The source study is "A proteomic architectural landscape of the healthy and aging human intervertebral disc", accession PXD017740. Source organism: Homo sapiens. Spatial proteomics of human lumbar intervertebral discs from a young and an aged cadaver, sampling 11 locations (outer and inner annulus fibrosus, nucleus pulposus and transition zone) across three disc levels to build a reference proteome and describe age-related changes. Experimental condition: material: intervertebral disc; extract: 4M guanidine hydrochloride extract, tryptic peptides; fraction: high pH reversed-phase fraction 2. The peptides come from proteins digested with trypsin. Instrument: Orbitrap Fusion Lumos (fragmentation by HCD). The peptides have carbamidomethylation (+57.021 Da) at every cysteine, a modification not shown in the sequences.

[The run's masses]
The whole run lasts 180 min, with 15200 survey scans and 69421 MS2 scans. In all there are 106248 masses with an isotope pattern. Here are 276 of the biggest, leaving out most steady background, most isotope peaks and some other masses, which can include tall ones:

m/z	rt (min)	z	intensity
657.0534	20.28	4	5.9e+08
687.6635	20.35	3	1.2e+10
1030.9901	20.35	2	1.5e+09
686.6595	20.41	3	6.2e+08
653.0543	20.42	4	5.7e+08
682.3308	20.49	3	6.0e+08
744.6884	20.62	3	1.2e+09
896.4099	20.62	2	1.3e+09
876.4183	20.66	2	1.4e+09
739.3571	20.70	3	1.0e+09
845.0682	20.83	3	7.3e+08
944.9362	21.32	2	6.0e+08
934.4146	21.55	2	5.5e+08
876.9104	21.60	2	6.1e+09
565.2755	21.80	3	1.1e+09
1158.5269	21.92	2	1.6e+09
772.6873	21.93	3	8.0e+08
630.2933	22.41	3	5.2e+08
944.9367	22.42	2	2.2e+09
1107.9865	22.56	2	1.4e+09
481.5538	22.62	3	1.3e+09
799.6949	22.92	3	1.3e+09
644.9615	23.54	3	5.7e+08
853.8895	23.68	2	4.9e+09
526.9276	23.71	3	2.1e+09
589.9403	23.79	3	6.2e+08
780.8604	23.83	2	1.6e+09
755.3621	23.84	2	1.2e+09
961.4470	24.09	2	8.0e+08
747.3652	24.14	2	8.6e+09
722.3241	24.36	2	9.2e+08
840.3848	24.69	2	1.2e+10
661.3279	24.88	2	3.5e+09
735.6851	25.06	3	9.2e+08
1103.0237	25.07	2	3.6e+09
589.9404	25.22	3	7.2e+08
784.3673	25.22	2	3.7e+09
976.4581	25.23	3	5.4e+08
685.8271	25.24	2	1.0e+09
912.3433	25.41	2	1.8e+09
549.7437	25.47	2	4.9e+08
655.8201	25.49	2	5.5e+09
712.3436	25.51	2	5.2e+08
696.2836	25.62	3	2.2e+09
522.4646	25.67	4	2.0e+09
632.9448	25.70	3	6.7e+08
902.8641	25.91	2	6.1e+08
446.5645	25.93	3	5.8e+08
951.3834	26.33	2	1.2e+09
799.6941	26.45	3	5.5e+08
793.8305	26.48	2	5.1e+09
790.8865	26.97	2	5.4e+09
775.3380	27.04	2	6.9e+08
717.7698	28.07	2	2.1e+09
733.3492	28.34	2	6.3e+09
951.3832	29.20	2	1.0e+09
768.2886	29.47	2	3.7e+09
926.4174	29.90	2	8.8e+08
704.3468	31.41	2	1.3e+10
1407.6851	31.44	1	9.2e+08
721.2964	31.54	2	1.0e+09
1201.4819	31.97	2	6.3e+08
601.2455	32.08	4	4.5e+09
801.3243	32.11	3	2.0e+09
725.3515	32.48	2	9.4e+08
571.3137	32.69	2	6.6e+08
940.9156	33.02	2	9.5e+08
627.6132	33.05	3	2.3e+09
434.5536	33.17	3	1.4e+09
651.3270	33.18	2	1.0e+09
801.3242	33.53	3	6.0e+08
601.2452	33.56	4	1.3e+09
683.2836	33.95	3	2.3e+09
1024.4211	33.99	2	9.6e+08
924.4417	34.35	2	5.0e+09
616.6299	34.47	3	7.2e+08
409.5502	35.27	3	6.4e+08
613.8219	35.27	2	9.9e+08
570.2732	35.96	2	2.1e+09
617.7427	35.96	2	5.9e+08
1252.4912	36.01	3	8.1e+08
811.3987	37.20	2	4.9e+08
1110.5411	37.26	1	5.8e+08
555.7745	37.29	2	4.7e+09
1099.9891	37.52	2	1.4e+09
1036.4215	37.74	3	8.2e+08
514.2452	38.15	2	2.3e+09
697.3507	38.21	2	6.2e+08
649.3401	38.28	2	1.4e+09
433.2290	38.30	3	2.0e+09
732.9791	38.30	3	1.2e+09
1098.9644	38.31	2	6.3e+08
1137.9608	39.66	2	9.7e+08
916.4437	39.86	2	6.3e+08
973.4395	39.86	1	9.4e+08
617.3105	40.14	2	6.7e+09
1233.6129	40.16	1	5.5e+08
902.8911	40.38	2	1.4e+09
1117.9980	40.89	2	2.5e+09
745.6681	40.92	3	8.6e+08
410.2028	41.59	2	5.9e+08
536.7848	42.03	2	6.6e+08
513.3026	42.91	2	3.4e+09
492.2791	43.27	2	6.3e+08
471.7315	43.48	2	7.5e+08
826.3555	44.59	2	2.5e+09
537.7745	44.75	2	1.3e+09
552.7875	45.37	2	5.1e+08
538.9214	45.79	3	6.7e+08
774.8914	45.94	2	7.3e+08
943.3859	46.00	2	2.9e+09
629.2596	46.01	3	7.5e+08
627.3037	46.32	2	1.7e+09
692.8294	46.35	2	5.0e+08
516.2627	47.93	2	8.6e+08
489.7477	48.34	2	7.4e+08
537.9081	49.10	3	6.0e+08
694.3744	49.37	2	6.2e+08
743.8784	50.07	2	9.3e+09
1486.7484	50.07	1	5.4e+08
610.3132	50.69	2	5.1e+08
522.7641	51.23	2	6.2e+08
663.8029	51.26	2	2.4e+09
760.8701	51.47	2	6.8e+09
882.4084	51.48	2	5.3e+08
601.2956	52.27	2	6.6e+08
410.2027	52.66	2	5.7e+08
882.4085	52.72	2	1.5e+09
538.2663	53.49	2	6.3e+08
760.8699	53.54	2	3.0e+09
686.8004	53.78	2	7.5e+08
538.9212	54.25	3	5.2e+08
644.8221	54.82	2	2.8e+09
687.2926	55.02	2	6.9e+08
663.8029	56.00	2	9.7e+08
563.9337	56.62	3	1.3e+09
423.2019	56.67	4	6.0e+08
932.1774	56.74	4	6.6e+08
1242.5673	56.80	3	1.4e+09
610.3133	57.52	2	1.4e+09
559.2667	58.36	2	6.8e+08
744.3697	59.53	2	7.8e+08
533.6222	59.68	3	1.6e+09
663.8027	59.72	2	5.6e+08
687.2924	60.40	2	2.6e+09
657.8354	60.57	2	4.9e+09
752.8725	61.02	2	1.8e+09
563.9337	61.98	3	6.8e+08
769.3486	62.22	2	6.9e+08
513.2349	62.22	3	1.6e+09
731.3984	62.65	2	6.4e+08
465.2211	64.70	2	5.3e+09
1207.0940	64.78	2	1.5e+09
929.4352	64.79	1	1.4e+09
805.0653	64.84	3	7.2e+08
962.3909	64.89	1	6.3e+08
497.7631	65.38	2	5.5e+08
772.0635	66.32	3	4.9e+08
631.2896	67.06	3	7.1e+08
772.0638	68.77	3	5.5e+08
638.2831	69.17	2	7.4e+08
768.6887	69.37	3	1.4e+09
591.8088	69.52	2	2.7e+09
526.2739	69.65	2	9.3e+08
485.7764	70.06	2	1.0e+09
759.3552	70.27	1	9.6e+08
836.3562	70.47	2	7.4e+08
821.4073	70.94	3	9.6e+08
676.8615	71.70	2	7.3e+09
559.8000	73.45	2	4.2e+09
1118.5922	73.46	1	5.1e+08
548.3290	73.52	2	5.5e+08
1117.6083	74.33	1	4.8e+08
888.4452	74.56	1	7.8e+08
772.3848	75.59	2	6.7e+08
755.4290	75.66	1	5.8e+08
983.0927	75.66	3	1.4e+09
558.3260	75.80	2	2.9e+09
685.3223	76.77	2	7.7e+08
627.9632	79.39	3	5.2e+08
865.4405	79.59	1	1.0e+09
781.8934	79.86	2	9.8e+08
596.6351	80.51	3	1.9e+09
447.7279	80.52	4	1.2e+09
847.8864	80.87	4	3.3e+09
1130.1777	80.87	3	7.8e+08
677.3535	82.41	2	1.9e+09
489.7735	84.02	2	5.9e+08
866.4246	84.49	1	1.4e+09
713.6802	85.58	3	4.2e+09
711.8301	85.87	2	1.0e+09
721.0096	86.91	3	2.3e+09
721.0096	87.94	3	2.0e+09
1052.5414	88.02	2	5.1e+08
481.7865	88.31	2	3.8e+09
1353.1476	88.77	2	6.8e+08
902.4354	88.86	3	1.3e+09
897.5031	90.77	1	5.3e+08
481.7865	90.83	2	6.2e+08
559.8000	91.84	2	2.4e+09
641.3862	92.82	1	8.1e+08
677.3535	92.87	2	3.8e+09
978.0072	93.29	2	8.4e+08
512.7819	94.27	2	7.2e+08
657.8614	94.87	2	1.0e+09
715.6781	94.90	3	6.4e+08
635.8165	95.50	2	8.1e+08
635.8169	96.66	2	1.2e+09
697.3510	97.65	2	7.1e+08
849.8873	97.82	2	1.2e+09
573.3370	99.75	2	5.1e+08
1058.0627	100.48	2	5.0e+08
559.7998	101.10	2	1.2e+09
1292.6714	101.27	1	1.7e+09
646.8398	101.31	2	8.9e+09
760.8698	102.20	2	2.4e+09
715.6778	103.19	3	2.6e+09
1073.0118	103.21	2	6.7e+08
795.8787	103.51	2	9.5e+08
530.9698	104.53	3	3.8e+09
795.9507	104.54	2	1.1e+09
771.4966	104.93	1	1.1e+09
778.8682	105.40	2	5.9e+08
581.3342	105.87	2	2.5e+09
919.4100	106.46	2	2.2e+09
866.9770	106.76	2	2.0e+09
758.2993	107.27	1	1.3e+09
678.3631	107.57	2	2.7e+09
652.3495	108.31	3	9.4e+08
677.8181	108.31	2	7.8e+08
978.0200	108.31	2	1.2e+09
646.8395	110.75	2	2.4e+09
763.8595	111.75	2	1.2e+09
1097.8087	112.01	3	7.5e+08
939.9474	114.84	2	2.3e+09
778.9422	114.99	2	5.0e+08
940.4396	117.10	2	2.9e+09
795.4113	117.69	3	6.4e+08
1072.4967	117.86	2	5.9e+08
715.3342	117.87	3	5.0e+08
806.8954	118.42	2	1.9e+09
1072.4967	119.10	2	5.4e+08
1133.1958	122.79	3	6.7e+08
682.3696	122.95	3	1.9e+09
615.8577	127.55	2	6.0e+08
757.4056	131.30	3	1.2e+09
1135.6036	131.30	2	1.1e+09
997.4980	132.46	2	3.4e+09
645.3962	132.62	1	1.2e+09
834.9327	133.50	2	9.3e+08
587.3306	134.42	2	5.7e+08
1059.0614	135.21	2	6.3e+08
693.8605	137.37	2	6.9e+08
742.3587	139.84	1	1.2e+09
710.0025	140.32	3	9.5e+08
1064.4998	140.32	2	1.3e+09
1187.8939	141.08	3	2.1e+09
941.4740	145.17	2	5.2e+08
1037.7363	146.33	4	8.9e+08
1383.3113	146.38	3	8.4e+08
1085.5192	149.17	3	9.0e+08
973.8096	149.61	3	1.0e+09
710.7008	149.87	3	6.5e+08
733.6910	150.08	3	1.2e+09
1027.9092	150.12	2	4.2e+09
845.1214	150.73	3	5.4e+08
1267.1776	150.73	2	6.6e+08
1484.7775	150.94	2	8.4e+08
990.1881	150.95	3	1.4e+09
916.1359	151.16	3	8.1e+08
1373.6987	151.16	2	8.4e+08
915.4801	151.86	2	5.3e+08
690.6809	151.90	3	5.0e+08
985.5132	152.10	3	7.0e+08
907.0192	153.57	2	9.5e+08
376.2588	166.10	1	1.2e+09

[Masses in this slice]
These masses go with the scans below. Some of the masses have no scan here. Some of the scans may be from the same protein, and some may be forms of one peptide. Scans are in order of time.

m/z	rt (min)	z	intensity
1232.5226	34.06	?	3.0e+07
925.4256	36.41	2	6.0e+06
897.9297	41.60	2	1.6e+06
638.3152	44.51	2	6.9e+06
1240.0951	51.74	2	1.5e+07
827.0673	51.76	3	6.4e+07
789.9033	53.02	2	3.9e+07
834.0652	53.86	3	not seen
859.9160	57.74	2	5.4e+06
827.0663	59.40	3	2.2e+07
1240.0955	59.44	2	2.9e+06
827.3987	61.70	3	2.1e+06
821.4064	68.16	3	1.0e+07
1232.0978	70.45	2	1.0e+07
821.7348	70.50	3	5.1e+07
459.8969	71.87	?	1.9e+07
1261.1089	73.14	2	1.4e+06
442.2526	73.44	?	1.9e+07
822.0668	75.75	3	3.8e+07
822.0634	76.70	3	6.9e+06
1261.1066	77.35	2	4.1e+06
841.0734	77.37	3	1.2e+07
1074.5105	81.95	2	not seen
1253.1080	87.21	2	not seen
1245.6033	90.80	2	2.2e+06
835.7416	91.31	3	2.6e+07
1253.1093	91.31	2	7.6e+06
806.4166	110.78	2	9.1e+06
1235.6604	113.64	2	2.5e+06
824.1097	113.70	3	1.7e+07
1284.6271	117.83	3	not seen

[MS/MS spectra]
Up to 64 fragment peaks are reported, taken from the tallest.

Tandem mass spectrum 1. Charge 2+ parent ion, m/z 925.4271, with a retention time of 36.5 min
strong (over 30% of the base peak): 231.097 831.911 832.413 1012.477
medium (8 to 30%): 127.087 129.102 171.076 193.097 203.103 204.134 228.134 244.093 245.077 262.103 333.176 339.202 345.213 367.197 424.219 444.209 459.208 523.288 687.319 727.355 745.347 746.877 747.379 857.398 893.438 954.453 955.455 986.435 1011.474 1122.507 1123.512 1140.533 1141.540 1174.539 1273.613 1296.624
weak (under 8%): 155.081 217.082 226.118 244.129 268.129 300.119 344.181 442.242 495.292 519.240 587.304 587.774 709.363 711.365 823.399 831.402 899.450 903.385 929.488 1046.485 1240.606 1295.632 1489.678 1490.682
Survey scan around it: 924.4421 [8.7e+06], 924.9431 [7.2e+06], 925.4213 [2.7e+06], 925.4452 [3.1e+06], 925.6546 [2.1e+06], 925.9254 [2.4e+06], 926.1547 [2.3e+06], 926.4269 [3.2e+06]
Possible peptides:
1. TEIDKPSQM[Oxidation]QVTDVQD | almost certain
From: Fibronectin (FN1, P02751)
Fragment annotation: b2 (231.097) | y2 (262.103) | y2-H2O (244.093) | y2-NH3 (245.077) | a2 (203.103) | b13^2+ (745.347) | y12-H2O^2+ (687.319) | b4 (459.208) | b11 (1273.613) | b10 (1174.539) | int QVTD (444.209) | b10^2+ (587.774) | b13 isotope (1490.682) | b13 (1489.678) | b3 (344.181) | b8 (899.450) | b9 (1046.485) | b5 (587.304)

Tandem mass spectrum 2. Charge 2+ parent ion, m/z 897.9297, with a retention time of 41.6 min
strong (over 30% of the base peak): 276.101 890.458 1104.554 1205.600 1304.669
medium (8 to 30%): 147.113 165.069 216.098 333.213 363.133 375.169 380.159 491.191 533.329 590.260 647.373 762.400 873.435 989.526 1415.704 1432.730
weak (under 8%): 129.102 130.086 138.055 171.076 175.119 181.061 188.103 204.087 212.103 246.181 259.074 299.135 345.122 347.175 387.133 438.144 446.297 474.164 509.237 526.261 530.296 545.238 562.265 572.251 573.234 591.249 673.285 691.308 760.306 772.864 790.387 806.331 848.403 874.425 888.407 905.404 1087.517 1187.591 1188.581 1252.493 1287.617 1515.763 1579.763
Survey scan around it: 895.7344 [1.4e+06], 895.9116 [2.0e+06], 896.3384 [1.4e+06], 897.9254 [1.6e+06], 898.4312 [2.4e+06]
Possible peptides:
1. SQM[Oxidation]QVTDVQDNSISVK | almost certain
From: Fibronectin (FN1, P02751)
Fragment annotation: y11 (1205.600) | int QM[Oxidation] (276.101) | y12 (1304.669) | y10 (1104.554) | y8 (890.458) | b2 (216.098) | y3 (333.213) | y9 (989.526) | b4 (491.191) | b3 (363.133) | y7 (762.400) | int M[Oxidation]QV (375.169) | y6 (647.373) | b5 (590.260) | y13 (1432.730) | y13-NH3 (1415.704) | y1 (147.113) | y5 (533.329) | y8-NH3 (873.435) | y4 (446.297) | b5-NH3 (573.234) | y11-NH3 (1188.581) | a5 (562.265) | y11-H2O (1187.591) | y2 (246.181) | b4-NH3 (474.164) | b5-CH4SO (526.261) | b3-CH4SO (299.135) | b5-H2O (572.251) | b7 (806.331) | y1-NH3 (130.086) | b8 (905.404) | y1-H2O (129.102) | y14-CH4SO (1515.763) | a2 (188.103) | b3-H2O (345.122) | y14 (1579.763) | b6 (691.308) | y14^2+ (790.387) | y10-NH3 (1087.517)

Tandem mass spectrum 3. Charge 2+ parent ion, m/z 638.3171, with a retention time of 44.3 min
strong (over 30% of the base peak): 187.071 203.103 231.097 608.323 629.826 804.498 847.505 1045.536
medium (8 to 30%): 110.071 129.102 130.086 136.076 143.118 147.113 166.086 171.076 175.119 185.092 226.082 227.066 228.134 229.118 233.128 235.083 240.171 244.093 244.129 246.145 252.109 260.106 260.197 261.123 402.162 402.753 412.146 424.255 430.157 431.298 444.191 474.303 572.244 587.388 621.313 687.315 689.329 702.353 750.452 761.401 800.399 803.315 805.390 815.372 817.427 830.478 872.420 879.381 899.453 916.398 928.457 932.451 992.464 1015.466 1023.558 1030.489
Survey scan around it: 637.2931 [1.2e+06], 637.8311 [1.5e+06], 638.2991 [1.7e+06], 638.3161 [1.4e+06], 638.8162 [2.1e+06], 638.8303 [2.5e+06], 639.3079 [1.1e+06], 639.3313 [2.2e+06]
Possible peptides:
1. TEIDKPSQMQV | almost certain
From: Fibronectin (FN1, P02751)
Fragment annotation: b2 (231.097) | a2 (203.103) | y9 (1045.536) | y2-H2O (228.134) | y2-NH3 (229.118) | y8 (932.451) | y7 (817.427) | b8 (899.453) | y6 (689.329) | b9 (1030.489) | y7-NH3 (800.399) | y2 (246.145) | int PSQM (444.191)

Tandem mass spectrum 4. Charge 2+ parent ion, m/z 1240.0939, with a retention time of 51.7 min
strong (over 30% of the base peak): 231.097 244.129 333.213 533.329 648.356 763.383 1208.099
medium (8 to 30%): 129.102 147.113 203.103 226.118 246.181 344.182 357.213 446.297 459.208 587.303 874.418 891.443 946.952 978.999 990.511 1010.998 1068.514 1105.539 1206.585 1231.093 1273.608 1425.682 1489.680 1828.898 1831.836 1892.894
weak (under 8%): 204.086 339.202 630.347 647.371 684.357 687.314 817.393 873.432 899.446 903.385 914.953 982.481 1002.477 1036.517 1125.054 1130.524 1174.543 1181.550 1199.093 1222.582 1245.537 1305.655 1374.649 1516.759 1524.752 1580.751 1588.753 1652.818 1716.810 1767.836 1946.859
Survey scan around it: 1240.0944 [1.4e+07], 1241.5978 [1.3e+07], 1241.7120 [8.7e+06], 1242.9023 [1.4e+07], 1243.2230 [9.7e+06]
Against scan 1, the neutral mass is about 629.33 Da heavier. The peaks in common include that scan's b2, b3, b4, b5, b8, b10, b11 and b13. Shifted by that mass: that scan's y2 to 891.443 (y8 here).
Possible peptides:
1. TEIDKPSQM[Oxidation]QVTDVQDN[Deamidated]SISVK | almost certain
From: Fibronectin (FN1, P02751)
Fragment annotation: y6 (648.356) | y5 (533.329) | parent-CH4SO^2+ (1208.099) | b2 (231.097) | y7 (763.383) | int DK (244.129) | y3 (333.213) | y9 (990.511) | y1-H2O (129.102) | y11 (1206.585) | b4 (459.208) | int IDK (357.213) | y18^2+ (1010.998) | y8 (891.443) | y17 (1892.894) | y10 (1105.539) | y4 (446.297) | b13 (1489.680) | y17-CH4SO (1828.898) | y17^2+ (946.952) | a2 (203.103) | b5 (587.303) | parent-H2O^2+ (1231.093) | b11 (1273.608) | y8-NH3 (874.418) | y18-CH4SO^2+ (978.999) | y2 (246.181) | b13-CH4SO (1425.682) | b3 (344.182) | y1 (147.113) | y19^2+ (1068.514) | b16 (1831.836) | y12 (1305.655) | int PSQM[Oxidation]QV (687.314) | b8 (899.446) | b14 (1588.753) | b15 (1716.810) | b16-CH4SO (1767.836) | y19-CH4SO^2+ (1036.517) | y20^2+ (1125.054) | b12 (1374.649) | b17 (1946.859) | y18-NH3^2+ (1002.477) | b9-CH4SO (982.481) | b6 (684.357) | y14-CH4SO (1516.759) | y17-CH4SO^2+ (914.953) | y8-H2O (873.432) | b15-CH4SO (1652.818) | y14 (1580.751) | y6-H2O (630.347) | b14-CH4SO (1524.752) | b10 (1174.543)

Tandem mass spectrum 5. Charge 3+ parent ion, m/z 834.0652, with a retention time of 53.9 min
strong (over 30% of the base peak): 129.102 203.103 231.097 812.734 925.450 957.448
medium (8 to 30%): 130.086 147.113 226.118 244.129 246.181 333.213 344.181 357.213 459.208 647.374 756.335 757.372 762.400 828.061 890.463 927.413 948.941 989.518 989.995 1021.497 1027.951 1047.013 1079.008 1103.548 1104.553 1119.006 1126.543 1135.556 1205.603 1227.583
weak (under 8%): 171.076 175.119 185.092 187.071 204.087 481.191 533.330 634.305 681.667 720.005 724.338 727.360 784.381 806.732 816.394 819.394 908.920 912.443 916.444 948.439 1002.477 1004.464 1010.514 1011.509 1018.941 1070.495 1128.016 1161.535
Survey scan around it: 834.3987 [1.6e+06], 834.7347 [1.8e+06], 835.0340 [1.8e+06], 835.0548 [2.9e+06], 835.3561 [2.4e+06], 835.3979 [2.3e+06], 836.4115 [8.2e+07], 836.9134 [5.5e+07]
Against scan 4, the neutral mass is about 21.00 Da heavier. Shared peaks include that scan's b2, b3, b4, y1, y2, y3 and y5. Moved by the same mass, divided by the ion's charge: that scan's y10 to 1126.543, y11 to 1227.583, y17^2+ to 957.448, y18^2+ to 1021.497, y19^2+ to 1079.008.
Possible peptides:
1. TEIDKPSQM[Oxidation]QVTDVQDNSISVK and a sodium ion in place of a proton (+21.982 Da), position not fixed by the fragments | highly likely
2. TEIDKP[Oxidation]SQMQVTDVQDNSISVK with a sodium ion in place of a proton (+21.982 Da) (unlocalised) | less likely
Positional isomers that this scan does not fully resolve.
From: Fibronectin (FN1, P02751)
Fragment annotation, assuming the first: b2 (231.097) | y17^2+ (957.448) | parent-CH4SO^3+ (812.734) | y17-CH4SO^2+ (925.450) | a2 (203.103) | y1-H2O (129.102) | y19^2+ (1079.008) | y3 (333.213) | y1 (147.113) | y9 (989.518) | int DK (244.129) | y11 (1227.583) | y20^3+ (757.372) | y18^2+ (1021.497) | y19-CH4SO^2+ (1047.013) | y20-CH4SO^2+ (1103.548) | y6 (647.374) | b4 (459.208) | y20^2+ (1135.556) | y8 (890.463) | b13^2+ (756.335) | y1-NH3 (130.086) | y7 (762.400) | y2 (246.181) | y17-NH3^2+ (948.941) | int IDK (357.213) | parent-H2O^3+ (828.061) | y10 (1126.543) | b16^2+ (927.413) | b18^2+ (1027.951) | b3 (344.181) | b20-H2O^2+ (1119.006) | y17-H2O^2+ (948.439) | y19-NH3^2+ (1070.495) | y16^2+ (908.920) | y5 (533.330) | b20^2+ (1128.016) | int PS (185.092) | b18-H2O^2+ (1018.941)

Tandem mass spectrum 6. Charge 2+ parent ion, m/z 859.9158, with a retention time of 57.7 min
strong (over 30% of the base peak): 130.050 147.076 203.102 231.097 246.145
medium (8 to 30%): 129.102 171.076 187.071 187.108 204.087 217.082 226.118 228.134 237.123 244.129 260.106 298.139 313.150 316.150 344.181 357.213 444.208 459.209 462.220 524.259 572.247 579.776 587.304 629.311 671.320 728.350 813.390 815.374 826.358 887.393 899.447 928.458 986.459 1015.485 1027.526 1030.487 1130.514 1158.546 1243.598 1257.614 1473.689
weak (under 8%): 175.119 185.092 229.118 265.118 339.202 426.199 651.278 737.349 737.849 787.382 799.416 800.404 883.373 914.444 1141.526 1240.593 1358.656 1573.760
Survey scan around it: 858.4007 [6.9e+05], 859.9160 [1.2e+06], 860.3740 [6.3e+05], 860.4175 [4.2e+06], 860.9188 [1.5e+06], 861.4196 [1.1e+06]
Relative to scan 3, the neutral mass is about 443.20 Da heavier. Recurring here: scan 3's b2, b8 and b9.
Possible peptides:
1. TEIDKPSQMQVTDVQ | almost certain
From: Fibronectin (FN1, P02751)
Fragment annotation: y1 (147.076) | b2 (231.097) | y2 (246.145) | y1-NH3 (130.050) | a2 (203.102) | b10 (1158.546) | b9 (1030.487) | b13 (1473.689) | int VTD (316.150) | b10^2+ (579.776) | b12-NH3^2+ (671.320) | b11 (1257.614) | b8 (899.447) | b4 (459.209) | y4 (462.220) | int DK (244.129) | int PSQMQ (572.247) | int TD (217.082) | b3 (344.181) | b5 (587.304) | y11-NH3 (1243.598) | int QM (260.106) | int VTD-H2O (298.139) | y4-H2O (444.208) | b11^2+ (629.311) | int IDK (357.213) | y2-H2O (228.134) | int PSQ (313.150) | b13-H2O^2+ (728.350) | b13^2+ isotope (737.849) | int PS (185.092) | b10-NH3 (1141.526) | b13^2+ (737.349) | b11-NH3 (1240.593) | y2-NH3 (229.118) | b12 (1358.656)

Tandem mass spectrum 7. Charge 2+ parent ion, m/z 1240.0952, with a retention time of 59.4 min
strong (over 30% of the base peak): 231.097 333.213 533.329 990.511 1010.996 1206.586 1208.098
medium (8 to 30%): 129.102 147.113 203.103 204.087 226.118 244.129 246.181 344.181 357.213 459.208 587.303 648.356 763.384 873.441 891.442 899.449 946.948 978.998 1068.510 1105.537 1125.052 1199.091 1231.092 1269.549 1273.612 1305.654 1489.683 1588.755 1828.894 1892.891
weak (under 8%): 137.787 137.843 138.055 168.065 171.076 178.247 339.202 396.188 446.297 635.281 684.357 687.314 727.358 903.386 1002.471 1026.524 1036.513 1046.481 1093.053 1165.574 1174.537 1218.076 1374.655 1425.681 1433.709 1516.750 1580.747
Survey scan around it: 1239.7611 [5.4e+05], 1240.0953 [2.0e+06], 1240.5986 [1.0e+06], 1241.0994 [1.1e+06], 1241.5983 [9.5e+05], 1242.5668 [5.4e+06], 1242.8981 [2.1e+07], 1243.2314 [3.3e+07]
The same precursor as scan 4, but 8 min later. The peaks in common include scan 4's y11, y12, y14, y17, y17^2+, y18^2+, y19^2+ and y20^2+.
Possible peptides:
1. TEIDKPSQM[Oxidation]QVTDVQDN[Deamidated]SISVK | almost certain
From: Fibronectin (FN1, P02751)
Fragment annotation: parent-CH4SO^2+ (1208.098) | b2 (231.097) | y3 (333.213) | y18^2+ (1010.996) | y11 (1206.586) | y9 (990.511) | y5 (533.329) | y6 (648.356) | y1-H2O (129.102) | b4 (459.208) | y17 (1892.891) | y17-CH4SO (1828.894) | int DK (244.129) | y8 (891.442) | parent-H2O^2+ (1231.092) | y10 (1105.537) | y17^2+ (946.948) | y7 (763.384) | y18-CH4SO^2+ (978.998) | y12 (1305.654) | int IDK (357.213) | b11 (1273.612) | b3 (344.181) | b5 (587.303) | b13 (1489.683) | y19^2+ (1068.510) | b8 (899.449) | a2 (203.103) | y1 (147.113) | b14 (1588.755) | y20^2+ (1125.052) | y2 (246.181) | y14-CH4SO (1516.750) | y4 (446.297) | y20-CH4SO^2+ (1093.053) | int PSQM[Oxidation]QV (687.314) | y13 (1433.709) | b13-CH4SO (1425.681) | b9 (1046.481) | y19-CH4SO^2+ (1036.513) | b10 (1174.537) | b6 (684.357) | y14 (1580.747) | b12 (1374.655)

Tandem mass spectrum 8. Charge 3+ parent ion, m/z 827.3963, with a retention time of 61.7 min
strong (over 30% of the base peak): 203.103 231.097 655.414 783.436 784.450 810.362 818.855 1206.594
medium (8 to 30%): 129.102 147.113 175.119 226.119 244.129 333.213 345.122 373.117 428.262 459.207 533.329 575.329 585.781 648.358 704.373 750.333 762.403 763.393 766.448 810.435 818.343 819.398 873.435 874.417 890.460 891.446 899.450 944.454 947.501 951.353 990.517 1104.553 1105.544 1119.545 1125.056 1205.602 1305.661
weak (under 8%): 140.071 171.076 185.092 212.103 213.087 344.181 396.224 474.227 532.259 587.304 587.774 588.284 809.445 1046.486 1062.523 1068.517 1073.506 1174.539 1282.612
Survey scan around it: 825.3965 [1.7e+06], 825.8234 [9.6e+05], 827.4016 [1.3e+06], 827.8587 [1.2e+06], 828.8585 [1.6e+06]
Possible peptides:
1. TEIDKPSQM[Oxidation]QVTDVQDN[Deamidated]SISVK isolated at M+1 | highly likely
From: Fibronectin (FN1, P02751)
Fragment annotation: b2 (231.097) | a2 (203.103) | y11 (1206.594) | y8 (891.446) | y7 (763.393) | y5 (533.329) | y3 (333.213) | y10 (1105.544) | y9 (990.517) | y6 (648.358) | y1-H2O (129.102) | y8-NH3 (874.417) | y1 (147.113) | y20^2+ (1125.056) | y12 (1305.661) | b8 (899.450) | b4 (459.207) | y8-H2O (873.435) | b10^2+ (587.774) | b10 (1174.539) | b9 (1046.486) | y19^2+ (1068.517) | b3 (344.181) | b2-H2O (213.087) | b5 (587.304)

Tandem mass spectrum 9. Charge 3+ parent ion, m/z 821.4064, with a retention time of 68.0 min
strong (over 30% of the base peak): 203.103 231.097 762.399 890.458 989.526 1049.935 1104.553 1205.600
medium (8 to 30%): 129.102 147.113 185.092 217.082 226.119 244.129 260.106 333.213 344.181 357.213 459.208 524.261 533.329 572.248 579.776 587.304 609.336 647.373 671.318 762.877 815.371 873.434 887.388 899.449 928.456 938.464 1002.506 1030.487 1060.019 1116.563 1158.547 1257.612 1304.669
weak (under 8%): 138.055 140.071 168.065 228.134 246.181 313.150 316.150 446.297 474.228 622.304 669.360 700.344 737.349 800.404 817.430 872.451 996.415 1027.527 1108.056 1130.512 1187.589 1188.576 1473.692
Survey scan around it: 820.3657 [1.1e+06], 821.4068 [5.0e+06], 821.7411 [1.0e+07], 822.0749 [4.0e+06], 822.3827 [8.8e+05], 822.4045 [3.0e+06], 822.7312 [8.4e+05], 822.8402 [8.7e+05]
Relative to scan 6, the neutral mass is about 743.38 Da heavier. The peaks in common include that scan's b5, b8, b9, b10, b10^2+, b11, b13 and b13^2+. Moved by the same mass: scan 6's y1 to 890.458 (y8 here), y2 to 989.526 (y9 here), y4 to 1205.600 (y11 here).
Possible peptides:
1. TEIDKPSQMQVTDVQDNSISVK | almost certain
From: Fibronectin (FN1, P02751)
Fragment annotation: b2 (231.097) | y11 (1205.600) | y8 (890.458) | a2 (203.103) | y7 (762.399) | y10 (1104.553) | y9 (989.526) | y3 (333.213) | b10 (1158.547) | y12 (1304.669) | y6 (647.373) | y8-NH3 (873.434) | y17^2+ (938.464) | y20^2+ (1116.563) | b9 (1030.487) | int DK (244.129) | y1-H2O (129.102) | int PSQMQ (572.248) | b8 (899.449) | int IDK (357.213) | y1 (147.113) | b12-NH3^2+ (671.318) | y19^2+ (1060.019) | y5 (533.329) | b10^2+ (579.776) | b4 (459.208) | b11 (1257.612) | y18^2+ (1002.506) | b5 (587.304) | int QM (260.106) | b3 (344.181) | int TD (217.082) | int PS (185.092) | int VTD (316.150) | y20-NH3^2+ (1108.056) | y11-NH3 (1188.576) | y4 (446.297) | int PSQ (313.150) | y11-H2O (1187.589) | y2 (246.181) | int QV (228.134) | b13^2+ (737.349) | b13 (1473.692) | y8-H2O (872.451)

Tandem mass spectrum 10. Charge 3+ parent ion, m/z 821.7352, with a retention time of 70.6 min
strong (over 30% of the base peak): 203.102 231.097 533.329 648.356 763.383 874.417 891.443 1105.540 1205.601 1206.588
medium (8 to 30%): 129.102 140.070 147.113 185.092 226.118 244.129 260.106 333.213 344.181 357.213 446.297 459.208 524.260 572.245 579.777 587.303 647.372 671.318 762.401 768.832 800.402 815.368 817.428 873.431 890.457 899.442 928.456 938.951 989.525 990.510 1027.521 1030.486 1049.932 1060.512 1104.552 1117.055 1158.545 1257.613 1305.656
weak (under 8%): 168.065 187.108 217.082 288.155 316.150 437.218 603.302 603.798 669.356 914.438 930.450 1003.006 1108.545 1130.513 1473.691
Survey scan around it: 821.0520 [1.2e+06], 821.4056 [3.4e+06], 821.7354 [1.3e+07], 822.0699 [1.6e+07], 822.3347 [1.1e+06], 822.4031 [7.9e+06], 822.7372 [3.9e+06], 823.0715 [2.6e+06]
Compared with scan 9, the neutral mass is about 0.99 Da heavier. Shared peaks include scan 9's b10, b10^2+, b11, b13, y1, y3, y4 and y5. Shifted by that mass: that scan's y6 to 648.356, y7 to 763.383, y8 to 891.443, y9 to 990.510, y10 to 1105.540.
Possible peptides:
1. TEIDKPSQMQVTDVQDN[Deamidated]SISVK | highly likely
From: Fibronectin (FN1, P02751)
Fragment annotation: b2 (231.097) | a2 (203.102) | y11 (1206.588) | y7 (763.383) | y10 (1105.540) | y8 (891.443) | y6 (648.356) | y8-NH3 (874.417) | y5 (533.329) | y9 (990.510) | y3 (333.213) | y20^2+ (1117.055) | b10 (1158.545) | b9 (1030.486) | b8 (899.442) | y12 (1305.656) | int DK (244.129) | y1-H2O (129.102) | y8-H2O (873.431) | y17^2+ (938.951) | b10^2+ (579.777) | b12-NH3^2+ (671.318) | b3 (344.181) | b4 (459.208) | y19^2+ (1060.512) | int PSQMQ (572.245) | b11 (1257.613) | b5 (587.303) | int IDK (357.213) | y1 (147.113) | y4 (446.297) | int PS (185.092) | int QM (260.106) | int TD (217.082) | y11^2+ (603.798) | int SV (187.108) | int VTD (316.150) | int SIS (288.155) | y20-NH3^2+ (1108.545) | b13 (1473.691) | y8-H2O^2+ (437.218) | y18^2+ (1003.006)

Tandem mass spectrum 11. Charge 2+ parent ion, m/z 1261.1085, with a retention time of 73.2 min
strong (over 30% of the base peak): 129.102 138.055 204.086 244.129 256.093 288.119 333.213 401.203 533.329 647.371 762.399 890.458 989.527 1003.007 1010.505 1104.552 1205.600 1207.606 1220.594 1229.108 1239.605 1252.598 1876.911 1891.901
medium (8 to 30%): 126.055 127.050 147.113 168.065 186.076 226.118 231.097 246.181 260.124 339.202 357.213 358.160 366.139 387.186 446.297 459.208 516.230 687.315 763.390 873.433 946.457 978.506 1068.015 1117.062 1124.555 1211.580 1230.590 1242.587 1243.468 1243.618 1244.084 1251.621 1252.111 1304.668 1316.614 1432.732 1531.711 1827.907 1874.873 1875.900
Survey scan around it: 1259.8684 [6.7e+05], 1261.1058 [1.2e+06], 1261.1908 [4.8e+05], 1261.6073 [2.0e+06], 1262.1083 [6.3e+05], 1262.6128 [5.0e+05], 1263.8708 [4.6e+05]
Relative to scan 5, this peptide measures about 21.03 Da heavier. The peaks in common include that scan's y1, y2, y3, y5, y6, y7, y8 and y9.
Possible peptides:
1. [Carbamyl]-TEIDKPSQM[Oxidation]QVTDVQDNSISVK | more likely than not
From: Fibronectin (FN1, P02751), if the peptide is right
Fragment annotation: parent-NH3^2+ (1252.598) | y3 (333.213) | parent-CH4SO^2+ (1229.108) | y6 (647.371) | y9 (989.527) | y11 (1205.600) | y1-H2O (129.102) | b2-H2O (256.093) | y18^2+ (1010.505) | int DK (244.129) | y17 (1891.901) | y8 (890.458) | y5 (533.329) | y10 (1104.552) | y7 (762.399) | y4 (446.297) | y17-CH4SO (1827.907) | y12 (1304.668) | parent-H2O^2+ (1252.111) | int IDK (357.213) | b3 (387.186) | y18-CH4SO^2+ (978.506) | y1 (147.113) | y2 (246.181) | y19^2+ (1068.015) | b11 (1316.614) | y17^2+ (946.457) | y8-NH3 (873.433) | y13 (1432.732) | int PSQM[Oxidation]QV (687.315) | int EID (358.160) | y20^2+ (1124.555)

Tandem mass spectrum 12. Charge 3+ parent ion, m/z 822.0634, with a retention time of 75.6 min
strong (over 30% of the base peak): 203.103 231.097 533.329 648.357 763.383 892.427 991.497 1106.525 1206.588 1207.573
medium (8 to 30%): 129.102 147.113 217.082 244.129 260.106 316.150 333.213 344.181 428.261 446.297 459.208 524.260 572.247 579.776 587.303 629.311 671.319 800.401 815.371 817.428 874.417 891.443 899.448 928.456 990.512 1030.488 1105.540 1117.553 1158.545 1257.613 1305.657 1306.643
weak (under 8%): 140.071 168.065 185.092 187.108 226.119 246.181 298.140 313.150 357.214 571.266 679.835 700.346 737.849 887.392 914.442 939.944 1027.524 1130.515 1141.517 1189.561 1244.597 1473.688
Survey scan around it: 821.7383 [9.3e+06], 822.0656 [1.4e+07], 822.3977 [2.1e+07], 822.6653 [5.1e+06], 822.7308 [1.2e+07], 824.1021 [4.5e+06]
Compared with scan 10, the neutral mass is about 0.98 Da heavier. Recurring here: scan 10's b11, b13, y1, y3, y4, y5, y6 and y7. Moved by the same mass: that scan's y8 to 892.427, y9 to 991.497, y10 to 1106.525, y11 to 1207.573, y12 to 1306.643.
Possible peptides:
1. TEIDKPSQMQVTDVQ[Deamidated]DN[Deamidated]SISVK | highly likely
From: Fibronectin (FN1, P02751)
Fragment annotation: b2 (231.097) | y8 (892.427) | y7 (763.383) | a2 (203.103) | y11 (1207.573) | y6 (648.357) | y5 (533.329) | y10 (1106.525) | y9 (991.497) | y8-H2O (874.417) | y3 (333.213) | b9 (1030.488) | b10 (1158.545) | b8 (899.448) | y12 (1306.643) | y1-H2O (129.102) | b10^2+ (579.776) | b3 (344.181) | b4 (459.208) | int PSQMQ (572.247) | y20^2+ (1117.553) | b12-NH3^2+ (671.319) | b5 (587.303) | int DK (244.129) | b11^2+ (629.311) | int VTD (316.150) | int TD (217.082) | b11 (1257.613) | y1 (147.113) | y4 (446.297) | int QM (260.106) | b12^2+ (679.835) | int VTD-H2O (298.140) | int PS (185.092) | b10-NH3 (1141.517) | y11-H2O (1189.561) | y2 (246.181) | int PSQ (313.150) | int SV (187.108) | b13 (1473.688) | b10-NH3^2+ (571.266) | int IDK (357.214)

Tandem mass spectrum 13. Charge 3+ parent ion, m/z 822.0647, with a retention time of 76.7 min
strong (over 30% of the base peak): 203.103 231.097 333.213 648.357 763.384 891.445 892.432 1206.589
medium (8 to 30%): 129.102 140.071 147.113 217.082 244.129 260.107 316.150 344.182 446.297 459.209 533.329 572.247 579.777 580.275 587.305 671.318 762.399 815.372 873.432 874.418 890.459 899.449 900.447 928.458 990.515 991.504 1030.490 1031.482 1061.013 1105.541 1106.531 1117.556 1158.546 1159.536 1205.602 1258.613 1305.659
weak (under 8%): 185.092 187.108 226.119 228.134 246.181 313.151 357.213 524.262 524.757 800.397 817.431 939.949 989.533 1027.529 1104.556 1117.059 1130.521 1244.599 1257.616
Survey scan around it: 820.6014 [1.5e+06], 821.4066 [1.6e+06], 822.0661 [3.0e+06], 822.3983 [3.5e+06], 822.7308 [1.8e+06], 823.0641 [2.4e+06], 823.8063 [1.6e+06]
Possible peptides:
1. TEIDKPSQMQVTDVQDN[Deamidated]SISVK isolated at M+1 | more likely than not
2. TEIDKPSQMQ[Deamidated]VTDVQDN[Deamidated]SISVK | less likely
From: Fibronectin (FN1, P02751)
Fragment annotation, assuming the first: b2 (231.097) | a2 (203.103) | y7 (763.384) | y11 (1206.589) | y8 (891.445) | y3 (333.213) | y6 (648.357) | y8-NH3 (874.418) | y5 (533.329) | y10 (1105.541) | y9 (990.515) | int DK (244.129) | y1-H2O (129.102) | b8 isotope (900.447) | b8 (899.449) | b9 (1030.490) | y20^2+ isotope (1117.556) | y12 (1305.659) | b10 (1158.546) | b10^2+ isotope (580.275) | b3 (344.182) | y1 (147.113) | y8-H2O (873.432) | b4 (459.209) | int TD (217.082) | b12-NH3^2+ (671.318) | b5 (587.305) | int VTD (316.150) | b10^2+ (579.777) | int PSQMQ (572.247) | int QM (260.107) | y4 (446.297) | b11 isotope (1258.613) | int PS (185.092) | b11 (1257.616) | int IDK (357.213) | int PSQ (313.151) | int QV (228.134) | y20^2+ (1117.059) | y2 (246.181) | int SV (187.108)

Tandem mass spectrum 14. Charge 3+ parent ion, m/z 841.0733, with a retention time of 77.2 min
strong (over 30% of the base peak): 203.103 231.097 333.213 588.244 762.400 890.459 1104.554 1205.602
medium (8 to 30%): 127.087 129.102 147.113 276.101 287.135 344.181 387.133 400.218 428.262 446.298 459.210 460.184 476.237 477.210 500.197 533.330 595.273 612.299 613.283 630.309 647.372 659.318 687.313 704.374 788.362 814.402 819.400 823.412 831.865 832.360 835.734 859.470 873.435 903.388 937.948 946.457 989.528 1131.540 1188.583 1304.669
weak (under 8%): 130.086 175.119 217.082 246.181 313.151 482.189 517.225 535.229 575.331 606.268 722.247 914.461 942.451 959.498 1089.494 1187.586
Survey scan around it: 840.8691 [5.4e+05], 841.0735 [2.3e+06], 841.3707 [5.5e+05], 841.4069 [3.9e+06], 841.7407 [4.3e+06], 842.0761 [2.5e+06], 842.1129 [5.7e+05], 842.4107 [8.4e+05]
Relative to scan 5, this peptide measures about 21.02 Da heavier. Shared peaks include that scan's y1, y2, y3, y5, y6, y7, y8 and y9.
Possible peptides:
1. TEIDK[Carbamyl]PSQM[Oxidation]QVTDVQDNSISVK | highly likely
From: Fibronectin (FN1, P02751)
Fragment annotation: y11 (1205.602) | b2 (231.097) | y8 (890.459) | y7 (762.400) | y10 (1104.554) | y3 (333.213) | a2 (203.103) | int PSQM[Oxidation]Q (588.244) | y9 (989.528) | y17^2+ (946.457) | int PSQM[Oxidation]QV (687.313) | b5 (630.309) | b5-NH3 (613.283) | y6 (647.372) | y12 (1304.669) | y8-NH3 (873.435) | b4 (459.210) | b3 (344.181) | int PSQM[Oxidation] (460.184) | y1 (147.113) | int QM[Oxidation] (276.101) | y5 (533.330) | y17-NH3^2+ (937.948) | y1-H2O (129.102) | y11-NH3 (1188.583) | int DK[Carbamyl] (287.135) | y4 (446.298) | int IDK[Carbamyl] (400.218) | b7 (814.402) | b5-H2O (612.299) | int TD (217.082) | b8 (942.451) | a8 (914.461) | b9 (1089.494) | y1-NH3 (130.086) | y2 (246.181) | int PSQ (313.151) | y11-H2O (1187.586)

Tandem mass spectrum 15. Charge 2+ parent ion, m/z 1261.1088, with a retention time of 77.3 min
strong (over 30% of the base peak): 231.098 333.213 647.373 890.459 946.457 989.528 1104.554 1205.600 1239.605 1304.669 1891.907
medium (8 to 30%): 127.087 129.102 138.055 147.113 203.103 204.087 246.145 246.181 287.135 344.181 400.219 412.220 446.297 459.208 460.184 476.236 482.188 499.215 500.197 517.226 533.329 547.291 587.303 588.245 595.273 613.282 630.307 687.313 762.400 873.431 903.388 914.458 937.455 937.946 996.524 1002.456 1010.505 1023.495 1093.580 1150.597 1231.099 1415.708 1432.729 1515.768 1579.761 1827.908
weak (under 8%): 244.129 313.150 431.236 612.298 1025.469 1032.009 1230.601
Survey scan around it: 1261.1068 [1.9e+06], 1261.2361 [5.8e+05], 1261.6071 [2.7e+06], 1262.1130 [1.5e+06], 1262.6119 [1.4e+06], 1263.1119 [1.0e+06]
Same neutral mass as scan 14, at another charge and at about the same time. Shared peaks include that scan's y6, y7, y8, y9, y10, y11, y12 and y17^2+.
Possible peptides:
1. TEIDK[Carbamyl]PSQM[Oxidation]QVTDVQDNSISVK | highly likely
From: Fibronectin (FN1, P02751)
Fragment annotation: y17^2+ (946.457) | y11 (1205.600) | y3 (333.213) | y8 (890.459) | b2 (231.098) | y17 (1891.907) | y9 (989.528) | y10 (1104.554) | y6 (647.373) | y12 (1304.669) | y7 (762.400) | b4 (459.208) | int PSQM[Oxidation]QV (687.313) | y17-CH4SO (1827.908) | y13 (1432.729) | b3 (344.181) | y17-CH4SO^2+ (914.458) | y17-NH3^2+ (937.946) | int PSQM[Oxidation]Q (588.245) | y5 (533.329) | b5-NH3 (613.282) | y14 (1579.761) | y18-NH3^2+ (1023.495) | b5 (630.307) | y4 (446.297) | y8-NH3 (873.431) | y1 (147.113) | int DK[Carbamyl] (287.135) | int PSQM[Oxidation] (460.184) | y14-CH4SO (1515.768) | int IDK[Carbamyl] (400.219) | a2 (203.103) | y17-H2O^2+ (937.455) | y1-H2O (129.102) | y13-NH3 (1415.708) | y2 (246.181) | int PSQ (313.150) | y18^2+ (1032.009) | b5-H2O (612.298)

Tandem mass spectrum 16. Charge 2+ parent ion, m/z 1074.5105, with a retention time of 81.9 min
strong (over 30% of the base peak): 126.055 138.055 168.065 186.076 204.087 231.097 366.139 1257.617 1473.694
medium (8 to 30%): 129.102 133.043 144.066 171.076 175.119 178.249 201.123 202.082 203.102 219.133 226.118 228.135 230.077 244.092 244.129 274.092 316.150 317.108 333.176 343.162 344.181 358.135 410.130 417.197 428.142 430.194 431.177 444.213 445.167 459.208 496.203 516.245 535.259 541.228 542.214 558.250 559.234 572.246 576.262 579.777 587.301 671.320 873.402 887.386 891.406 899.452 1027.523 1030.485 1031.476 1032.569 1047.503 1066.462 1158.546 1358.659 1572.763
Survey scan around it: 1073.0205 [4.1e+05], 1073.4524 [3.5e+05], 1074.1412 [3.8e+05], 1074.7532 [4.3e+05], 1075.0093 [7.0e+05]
Against scan 9, this peptide measures about 314.19 Da lighter. Shared peaks include scan 9's b4, b5, b8, b9, b10, b10^2+, b11 and b13. Shifted by that mass: that scan's y5 to 219.133 (y2 here), y6 to 333.176 (y3 here), y8 to 576.262 (y5 here), y11 to 891.406 (y8 here).
Possible peptides:
1. TEIDKPSQMQVTDVQDNSI | almost certain
From: Fibronectin (FN1, P02751)
Fragment annotation: b2 (231.097) | b11 (1257.617) | b13 (1473.694) | y5-NH3 (559.234) | b10 (1158.546) | b9 (1030.485) | y5 (576.262) | y3-NH3 (316.150) | b12-NH3^2+ (671.320) | b8 (899.452) | b4 (459.208) | b14 (1572.763) | y2-H2O (201.123) | b12 (1358.659) | a2 (203.102) | y2 (219.133) | y5-H2O (558.250) | int DVQ (343.162) | int DNS (317.108) | int QDN (358.135) | int PSQMQ (572.246) | b3 (344.181) | b5 (587.301) | y4-H2O (430.194) | int QDNS (445.167) | y8 (891.406) | y4-NH3 (431.177) | b10^2+ (579.777) | y3 (333.176) | y8-H2O (873.402)

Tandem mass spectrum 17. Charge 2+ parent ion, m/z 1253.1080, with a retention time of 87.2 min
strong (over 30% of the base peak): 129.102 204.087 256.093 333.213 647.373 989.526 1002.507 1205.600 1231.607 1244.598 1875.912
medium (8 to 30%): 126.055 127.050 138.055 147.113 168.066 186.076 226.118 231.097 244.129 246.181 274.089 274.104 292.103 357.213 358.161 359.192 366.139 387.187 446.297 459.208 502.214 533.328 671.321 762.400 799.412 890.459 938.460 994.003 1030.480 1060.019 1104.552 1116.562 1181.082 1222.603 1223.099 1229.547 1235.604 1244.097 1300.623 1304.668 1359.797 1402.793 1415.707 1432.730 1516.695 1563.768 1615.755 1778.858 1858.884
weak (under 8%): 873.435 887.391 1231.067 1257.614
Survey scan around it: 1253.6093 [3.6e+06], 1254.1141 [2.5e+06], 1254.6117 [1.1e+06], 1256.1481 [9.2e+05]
Compared with scan 14, the neutral mass is about 16.00 Da lighter. Shared peaks include scan 14's y5, y6, y7, y8, y9, y10, y11 and y12. Moved by the same mass, divided by the ion's charge: that scan's y17^2+ to 938.460.
Possible peptides:
1. [Carbamyl]-TEIDKPSQMQVTDVQDNSISVK | highly likely
From: Fibronectin (FN1, P02751)
Fragment annotation: parent-NH3^2+ (1244.598) | y17 (1875.912) | b2-H2O (256.093) | y18^2+ (1002.507) | y3 (333.213) | y11 (1205.600) | y9 (989.526) | y6 (647.373) | y1-H2O (129.102) | int DK (244.129) | y8 (890.459) | b3 (387.187) | y12 (1304.668) | y7 (762.400) | y10 (1104.552) | y14 (1563.768) | y19^2+ (1060.019) | y13 (1432.730) | y4 (446.297) | y5 (533.328) | b13 (1516.695) | y20^2+ (1116.562) | a3 (359.192) | y1 (147.113) | y21^2+ (1181.082) | b2 (274.104) | parent-H2O^2+ (1244.097) | int IDK (357.213) | y2 (246.181) | b4 (502.214) | b11 (1300.623) | y17^2+ (938.460) | int EID (358.161) | y16 (1778.858) | y13-NH3 (1415.707) | y18-NH3^2+ (994.003) | int PSQMQV (671.321) | b14 (1615.755) | y8-NH3 (873.435)

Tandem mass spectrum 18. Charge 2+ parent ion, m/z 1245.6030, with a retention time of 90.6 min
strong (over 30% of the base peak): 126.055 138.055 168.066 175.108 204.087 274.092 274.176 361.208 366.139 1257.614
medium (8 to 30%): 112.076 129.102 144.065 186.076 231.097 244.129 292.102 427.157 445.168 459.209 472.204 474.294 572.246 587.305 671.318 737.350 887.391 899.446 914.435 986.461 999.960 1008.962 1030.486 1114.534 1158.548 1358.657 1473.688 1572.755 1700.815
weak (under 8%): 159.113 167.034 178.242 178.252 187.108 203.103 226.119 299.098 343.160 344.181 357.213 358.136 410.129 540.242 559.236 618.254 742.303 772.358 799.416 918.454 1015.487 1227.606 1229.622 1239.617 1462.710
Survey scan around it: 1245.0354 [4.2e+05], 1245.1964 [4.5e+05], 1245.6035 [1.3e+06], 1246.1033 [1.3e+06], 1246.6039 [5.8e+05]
Possible peptides: unidentified

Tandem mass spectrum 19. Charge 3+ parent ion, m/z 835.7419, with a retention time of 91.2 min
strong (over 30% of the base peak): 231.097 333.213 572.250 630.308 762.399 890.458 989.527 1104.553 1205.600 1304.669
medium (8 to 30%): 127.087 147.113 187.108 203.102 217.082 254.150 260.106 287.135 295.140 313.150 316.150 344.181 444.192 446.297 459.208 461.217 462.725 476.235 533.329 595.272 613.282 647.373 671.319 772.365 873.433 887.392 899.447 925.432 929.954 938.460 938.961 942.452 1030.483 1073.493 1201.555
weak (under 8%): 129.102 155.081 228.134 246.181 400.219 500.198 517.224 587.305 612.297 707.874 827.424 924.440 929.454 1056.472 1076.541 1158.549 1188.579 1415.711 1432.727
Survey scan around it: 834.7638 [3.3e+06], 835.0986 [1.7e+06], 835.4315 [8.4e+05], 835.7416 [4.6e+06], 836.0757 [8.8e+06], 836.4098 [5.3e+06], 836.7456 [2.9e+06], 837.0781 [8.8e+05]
Same neutral mass as scan 17, at another charge, but 4 min later. A modification may sit on another residue here, which would move the fragments between the two sites. Shared peaks include scan 17's y7, y8, y9, y10, y11, y12, y13 and y17^2+.
Possible peptides:
1. TEIDK[Carbamyl]PSQMQVTDVQDNSISVK | highly likely
From: Fibronectin (FN1, P02751)
Fragment annotation: y11 (1205.600) | y8 (890.458) | b2 (231.097) | y10 (1104.553) | y7 (762.399) | int PSQMQ (572.250) | y3 (333.213) | y9 (989.527) | y12 (1304.669) | b5 (630.308) | a2 (203.102) | y8-NH3 (873.433) | y6 (647.373) | int PSQMQV (671.319) | b5-NH3 (613.282) | b8 (942.452) | int QM (260.106) | y17^2+ isotope (938.961) | y1 (147.113) | int PSQ (313.150) | y5 (533.329) | b3 (344.181) | b4 (459.208) | y17^2+ (938.460) | b9 (1073.493) | b10 (1201.555) | b8-NH3 (925.432) | b8-H2O^2+ (462.725) | int TD (217.082) | int PSQ-H2O (295.140) | y17-NH3^2+ (929.954) | int DK[Carbamyl] (287.135) | y4 (446.297) | int SV (187.108) | int PSQM (444.192) | int VTD (316.150) | y13 (1432.727) | b5-H2O (612.297) | y1-H2O (129.102) | int QV (228.134) | int IDK[Carbamyl] (400.219) | y11-NH3 (1188.579) | y17-H2O^2+ (929.454) | y2 (246.181) | b9-NH3 (1056.472) | y13-NH3 (1415.711) | b8-H2O (924.440)

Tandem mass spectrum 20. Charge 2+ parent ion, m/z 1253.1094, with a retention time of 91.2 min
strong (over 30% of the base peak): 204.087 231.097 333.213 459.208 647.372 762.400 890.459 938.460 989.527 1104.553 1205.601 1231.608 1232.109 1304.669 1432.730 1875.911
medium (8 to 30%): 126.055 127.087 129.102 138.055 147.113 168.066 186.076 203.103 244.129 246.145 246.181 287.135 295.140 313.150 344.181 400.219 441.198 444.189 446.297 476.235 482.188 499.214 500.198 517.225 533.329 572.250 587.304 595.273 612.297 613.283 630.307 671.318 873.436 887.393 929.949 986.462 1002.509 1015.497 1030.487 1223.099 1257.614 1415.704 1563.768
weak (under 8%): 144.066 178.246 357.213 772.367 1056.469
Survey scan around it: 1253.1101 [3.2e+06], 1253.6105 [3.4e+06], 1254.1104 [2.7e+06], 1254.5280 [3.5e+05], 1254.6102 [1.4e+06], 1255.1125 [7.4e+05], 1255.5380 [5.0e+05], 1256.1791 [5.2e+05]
Same neutral mass as scan 19, in a different charge state and at about the same time. Recurring here: scan 19's y7, y8, y9, y10, y11, y12, y13 and y17^2+.
Possible peptides:
1. TEIDK[Carbamyl]PSQMQVTDVQDNSISVK | highly likely
From: Fibronectin (FN1, P02751)
Fragment annotation: y11 (1205.601) | b2 (231.097) | y3 (333.213) | y17 (1875.911) | y8 (890.459) | y12 (1304.669) | y17^2+ (938.460) | y9 (989.527) | y6 (647.372) | y10 (1104.553) | b4 (459.208) | y7 (762.400) | y13 (1432.730) | int PSQMQ (572.250) | y14 (1563.768) | b3 (344.181) | int PSQMQV (671.318) | b5-NH3 (613.283) | int PSQ (313.150) | y5 (533.329) | y13-NH3 (1415.704) | b5 (630.307) | int IDK[Carbamyl] (400.219) | y4 (446.297) | int DK[Carbamyl] (287.135) | y1 (147.113) | y17-NH3^2+ (929.949) | y8-NH3 (873.436) | a2 (203.103) | int PSQM (444.189) | b5-H2O (612.297) | int PSQ-H2O (295.140) | y1-H2O (129.102) | y18-NH3^2+ (1015.497) | y2 (246.181) | b4-H2O (441.198) | b9-NH3 (1056.469)

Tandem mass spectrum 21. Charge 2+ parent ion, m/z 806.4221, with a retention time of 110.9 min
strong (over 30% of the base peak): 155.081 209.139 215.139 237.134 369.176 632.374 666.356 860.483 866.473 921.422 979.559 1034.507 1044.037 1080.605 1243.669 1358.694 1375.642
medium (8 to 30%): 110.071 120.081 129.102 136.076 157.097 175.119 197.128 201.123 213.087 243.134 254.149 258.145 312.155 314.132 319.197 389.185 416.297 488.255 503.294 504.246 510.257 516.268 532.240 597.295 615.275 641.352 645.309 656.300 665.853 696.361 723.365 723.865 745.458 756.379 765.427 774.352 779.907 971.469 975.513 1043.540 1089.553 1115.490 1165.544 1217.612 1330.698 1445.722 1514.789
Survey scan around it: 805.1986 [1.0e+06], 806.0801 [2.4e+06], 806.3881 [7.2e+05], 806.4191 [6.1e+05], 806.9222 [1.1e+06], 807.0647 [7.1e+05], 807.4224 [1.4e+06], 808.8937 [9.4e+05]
Possible peptides:
1. PGVDYTITVYAVTGR | almost certain
From: Fibronectin (FN1, P02751)
Fragment annotation: y8 (866.473) | y10 (1080.605) | b4 (369.176) | y9 (979.559) | y11 (1243.669) | y6 (666.356) | y12 (1358.694) | b2 (155.081) | y7 (765.427) | b3 (254.149) | imm Y (136.076) | y1 (175.119) | b6-H2O (615.275) | a5 (504.246) | b5 (532.240) | y5 (503.294) | y14 (1514.789) | int VTG (258.145)

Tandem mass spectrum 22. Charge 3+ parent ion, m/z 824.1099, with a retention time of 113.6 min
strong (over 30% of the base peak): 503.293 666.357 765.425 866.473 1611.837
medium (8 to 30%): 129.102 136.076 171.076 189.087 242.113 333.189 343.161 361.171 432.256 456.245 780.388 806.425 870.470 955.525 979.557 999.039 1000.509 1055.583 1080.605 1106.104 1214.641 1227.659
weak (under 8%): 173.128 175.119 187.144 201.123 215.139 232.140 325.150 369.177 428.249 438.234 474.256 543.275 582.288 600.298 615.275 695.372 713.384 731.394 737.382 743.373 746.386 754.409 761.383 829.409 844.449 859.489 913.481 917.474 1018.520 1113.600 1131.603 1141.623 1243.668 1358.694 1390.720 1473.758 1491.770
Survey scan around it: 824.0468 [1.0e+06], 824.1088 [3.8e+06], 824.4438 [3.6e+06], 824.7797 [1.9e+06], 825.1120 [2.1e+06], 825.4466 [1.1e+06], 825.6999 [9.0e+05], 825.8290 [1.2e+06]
Relative to scan 21, the neutral mass is about 858.48 Da heavier. Recurring here: that scan's y5, y6, y7, y8, y9, y10, y11 and y12. Moved by the same mass: scan 21's b4 to 1227.659 (b13 here), b5 to 1390.720 (b14 here).
Possible peptides:
1. STATISGLKPGVDYTITVYAVTGR | almost certain
From: Fibronectin (FN1, P02751)
Fragment annotation: y6 (666.357) | y8 (866.473) | y7 (765.425) | y5 (503.293) | y15 (1611.837) | b4-H2O (343.161) | y19^2+ (999.039) | y9 (979.557) | b5-H2O (456.245) | b4 (361.171) | y4 (432.256) | b3-H2O (242.113) | y10 (1080.605) | y16^2+ (870.470) | b2-H2O (171.076) | imm Y (136.076) | y3 (333.189) | y20^2+ (1055.583) | b13 (1227.659) | y15^2+ (806.425) | y18^2+ (955.525) | b2 (189.087) | y21^2+ (1106.104) | y11 (1243.668) | b8-H2O (713.384) | b15-H2O^2+ (737.382) | int PGVD (369.177) | y12 (1358.694) | y2 (232.140) | b15-H2O (1473.758) | int TI-CO (187.144) | b6-H2O (543.275) | int IS-CO (173.128) | y22^2+ (1141.623) | int TI (215.139) | b5 (474.256) | y1 (175.119) | b15 (1491.770) | b9 (859.489) | int IS (201.123) | b15^2+ (746.386) | b17-H2O^2+ (844.449) | b8 (731.394) | b7-H2O (600.298) | b14 (1390.720)

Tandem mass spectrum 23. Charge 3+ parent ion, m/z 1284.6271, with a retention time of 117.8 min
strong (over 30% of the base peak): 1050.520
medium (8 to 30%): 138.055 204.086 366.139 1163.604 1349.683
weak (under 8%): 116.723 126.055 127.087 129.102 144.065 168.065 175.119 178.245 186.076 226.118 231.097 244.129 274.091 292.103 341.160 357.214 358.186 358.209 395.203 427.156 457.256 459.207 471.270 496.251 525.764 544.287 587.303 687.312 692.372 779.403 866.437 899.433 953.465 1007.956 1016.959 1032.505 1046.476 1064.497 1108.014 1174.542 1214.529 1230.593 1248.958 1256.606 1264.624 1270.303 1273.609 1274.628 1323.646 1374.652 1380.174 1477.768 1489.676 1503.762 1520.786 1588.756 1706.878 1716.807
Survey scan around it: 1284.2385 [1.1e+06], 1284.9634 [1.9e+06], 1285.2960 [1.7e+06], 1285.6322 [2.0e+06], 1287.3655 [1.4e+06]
Compared with scan 1, this peptide measures about 2002.02 Da heavier. The peaks in common include scan 1's b2, b4, b5, b9, b10, b11 and b13.
Possible peptides:
1. TEIDKPSQM[Oxidation]QVTDVQDNSISVK[Carbamyl]WLPSSSPVTGYR | more likely than not
2. TEIDKP[Oxidation]SQMQVTDVQDNSISVK[Carbamyl]WLPSSSPVTGYR | less likely
Positional isomers that this scan does not fully resolve.
From: Fibronectin (FN1, P02751)
Fragment annotation, assuming the first: y10 (1050.520) | y11 (1163.604) | y12 (1349.683) | y6 (692.372) | y13 (1520.786) | y7 (779.403) | b11 (1273.609) | b2 (231.097) | y8 (866.437) | y15 (1706.878) | y9 (953.465) | b18-H2O^2+ (1007.956) | b14 (1588.756) | b18^2+ (1016.959) | b4 (459.207) | y10-H2O (1032.505) | int SVK[Carbamyl] (358.209) | y3 (395.203) | b13 (1489.676) | y4 (496.251) | y10^2+ (525.764) | b12 (1374.652) | y1 (175.119) | b10 (1174.542) | int K[Carbamyl]W (358.186) | int K[Carbamyl]WL (471.270) | y13-NH3 (1503.762) | int PSQM[Oxidation]QV (687.312) | b5 (587.303) | b9 (1046.476) | b20-H2O^2+ (1108.014) | int DK (244.129) | int VK[Carbamyl]W (457.256) | int IDK (357.214) | b19-H2O^2+ (1064.497) | int SVK[Carbamyl]W (544.287) | b15 (1716.807)

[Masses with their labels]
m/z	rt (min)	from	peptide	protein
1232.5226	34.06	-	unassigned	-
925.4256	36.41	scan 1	TEIDKPSQM[Oxidation]QVTDVQD	FN1
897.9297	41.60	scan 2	SQM[Oxidation]QVTDVQDNSISVK	FN1
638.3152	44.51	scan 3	TEIDKPSQMQV	FN1
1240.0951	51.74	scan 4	TEIDKPSQM[Oxidation]QVTDVQDN[Deamidated]SISVK	FN1
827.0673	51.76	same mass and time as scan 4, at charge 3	TEIDKPSQM[Oxidation]QVTDVQDN[Deamidated]SISVK	FN1
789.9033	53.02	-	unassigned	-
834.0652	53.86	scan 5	TEIDKPSQM[Oxidation]QVTDVQDNSISVK with a sodium ion in place of a proton (+21.982 Da) (unlocalised) (site uncertain)	FN1
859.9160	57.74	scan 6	TEIDKPSQMQVTDVQ	FN1
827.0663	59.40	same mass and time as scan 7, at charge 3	TEIDKPSQM[Oxidation]QVTDVQDN[Deamidated]SISVK	FN1
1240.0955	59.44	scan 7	TEIDKPSQM[Oxidation]QVTDVQDN[Deamidated]SISVK	FN1
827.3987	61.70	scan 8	TEIDKPSQM[Oxidation]QVTDVQDN[Deamidated]SISVK isolated at M+1	FN1
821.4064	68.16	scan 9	TEIDKPSQMQVTDVQDNSISVK	FN1
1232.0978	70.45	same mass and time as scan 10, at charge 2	TEIDKPSQMQVTDVQDN[Deamidated]SISVK	FN1
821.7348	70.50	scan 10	TEIDKPSQMQVTDVQDN[Deamidated]SISVK	FN1
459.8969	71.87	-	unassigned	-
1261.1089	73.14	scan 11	[Carbamyl]-TEIDKPSQM[Oxidation]QVTDVQDNSISVK (uncertain)	FN1, if the peptide is right
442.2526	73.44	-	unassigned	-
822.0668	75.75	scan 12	TEIDKPSQMQVTDVQ[Deamidated]DN[Deamidated]SISVK	FN1
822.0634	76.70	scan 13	TEIDKPSQMQVTDVQDN[Deamidated]SISVK isolated at M+1 (modification uncertain)	FN1
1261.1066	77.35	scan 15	TEIDK[Carbamyl]PSQM[Oxidation]QVTDVQDNSISVK	FN1
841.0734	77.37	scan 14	TEIDK[Carbamyl]PSQM[Oxidation]QVTDVQDNSISVK	FN1
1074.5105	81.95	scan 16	TEIDKPSQMQVTDVQDNSI	FN1
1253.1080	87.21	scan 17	[Carbamyl]-TEIDKPSQMQVTDVQDNSISVK	FN1
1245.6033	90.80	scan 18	unassigned	-
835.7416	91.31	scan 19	TEIDK[Carbamyl]PSQMQVTDVQDNSISVK	FN1
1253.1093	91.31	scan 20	TEIDK[Carbamyl]PSQMQVTDVQDNSISVK	FN1
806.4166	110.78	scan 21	PGVDYTITVYAVTGR	FN1
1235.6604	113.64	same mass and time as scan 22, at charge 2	STATISGLKPGVDYTITVYAVTGR	FN1
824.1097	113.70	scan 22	STATISGLKPGVDYTITVYAVTGR	FN1
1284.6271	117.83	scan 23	TEIDKPSQM[Oxidation]QVTDVQDNSISVK[Carbamyl]WLPSSSPVTGYR (site uncertain)	FN1

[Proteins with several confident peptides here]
- Scans 1, 2, 3, 4, 5, 6, 7, 8, 9, 10, 12, 13, 14, 15, 16, 17, 19, 20, 21, 22 and 23: 9 peptides of Fibronectin (FN1, P02751). These scans cover residues 1592-1615 and 1631-1664 of its 2477 residues. Scan 11 may belong here too.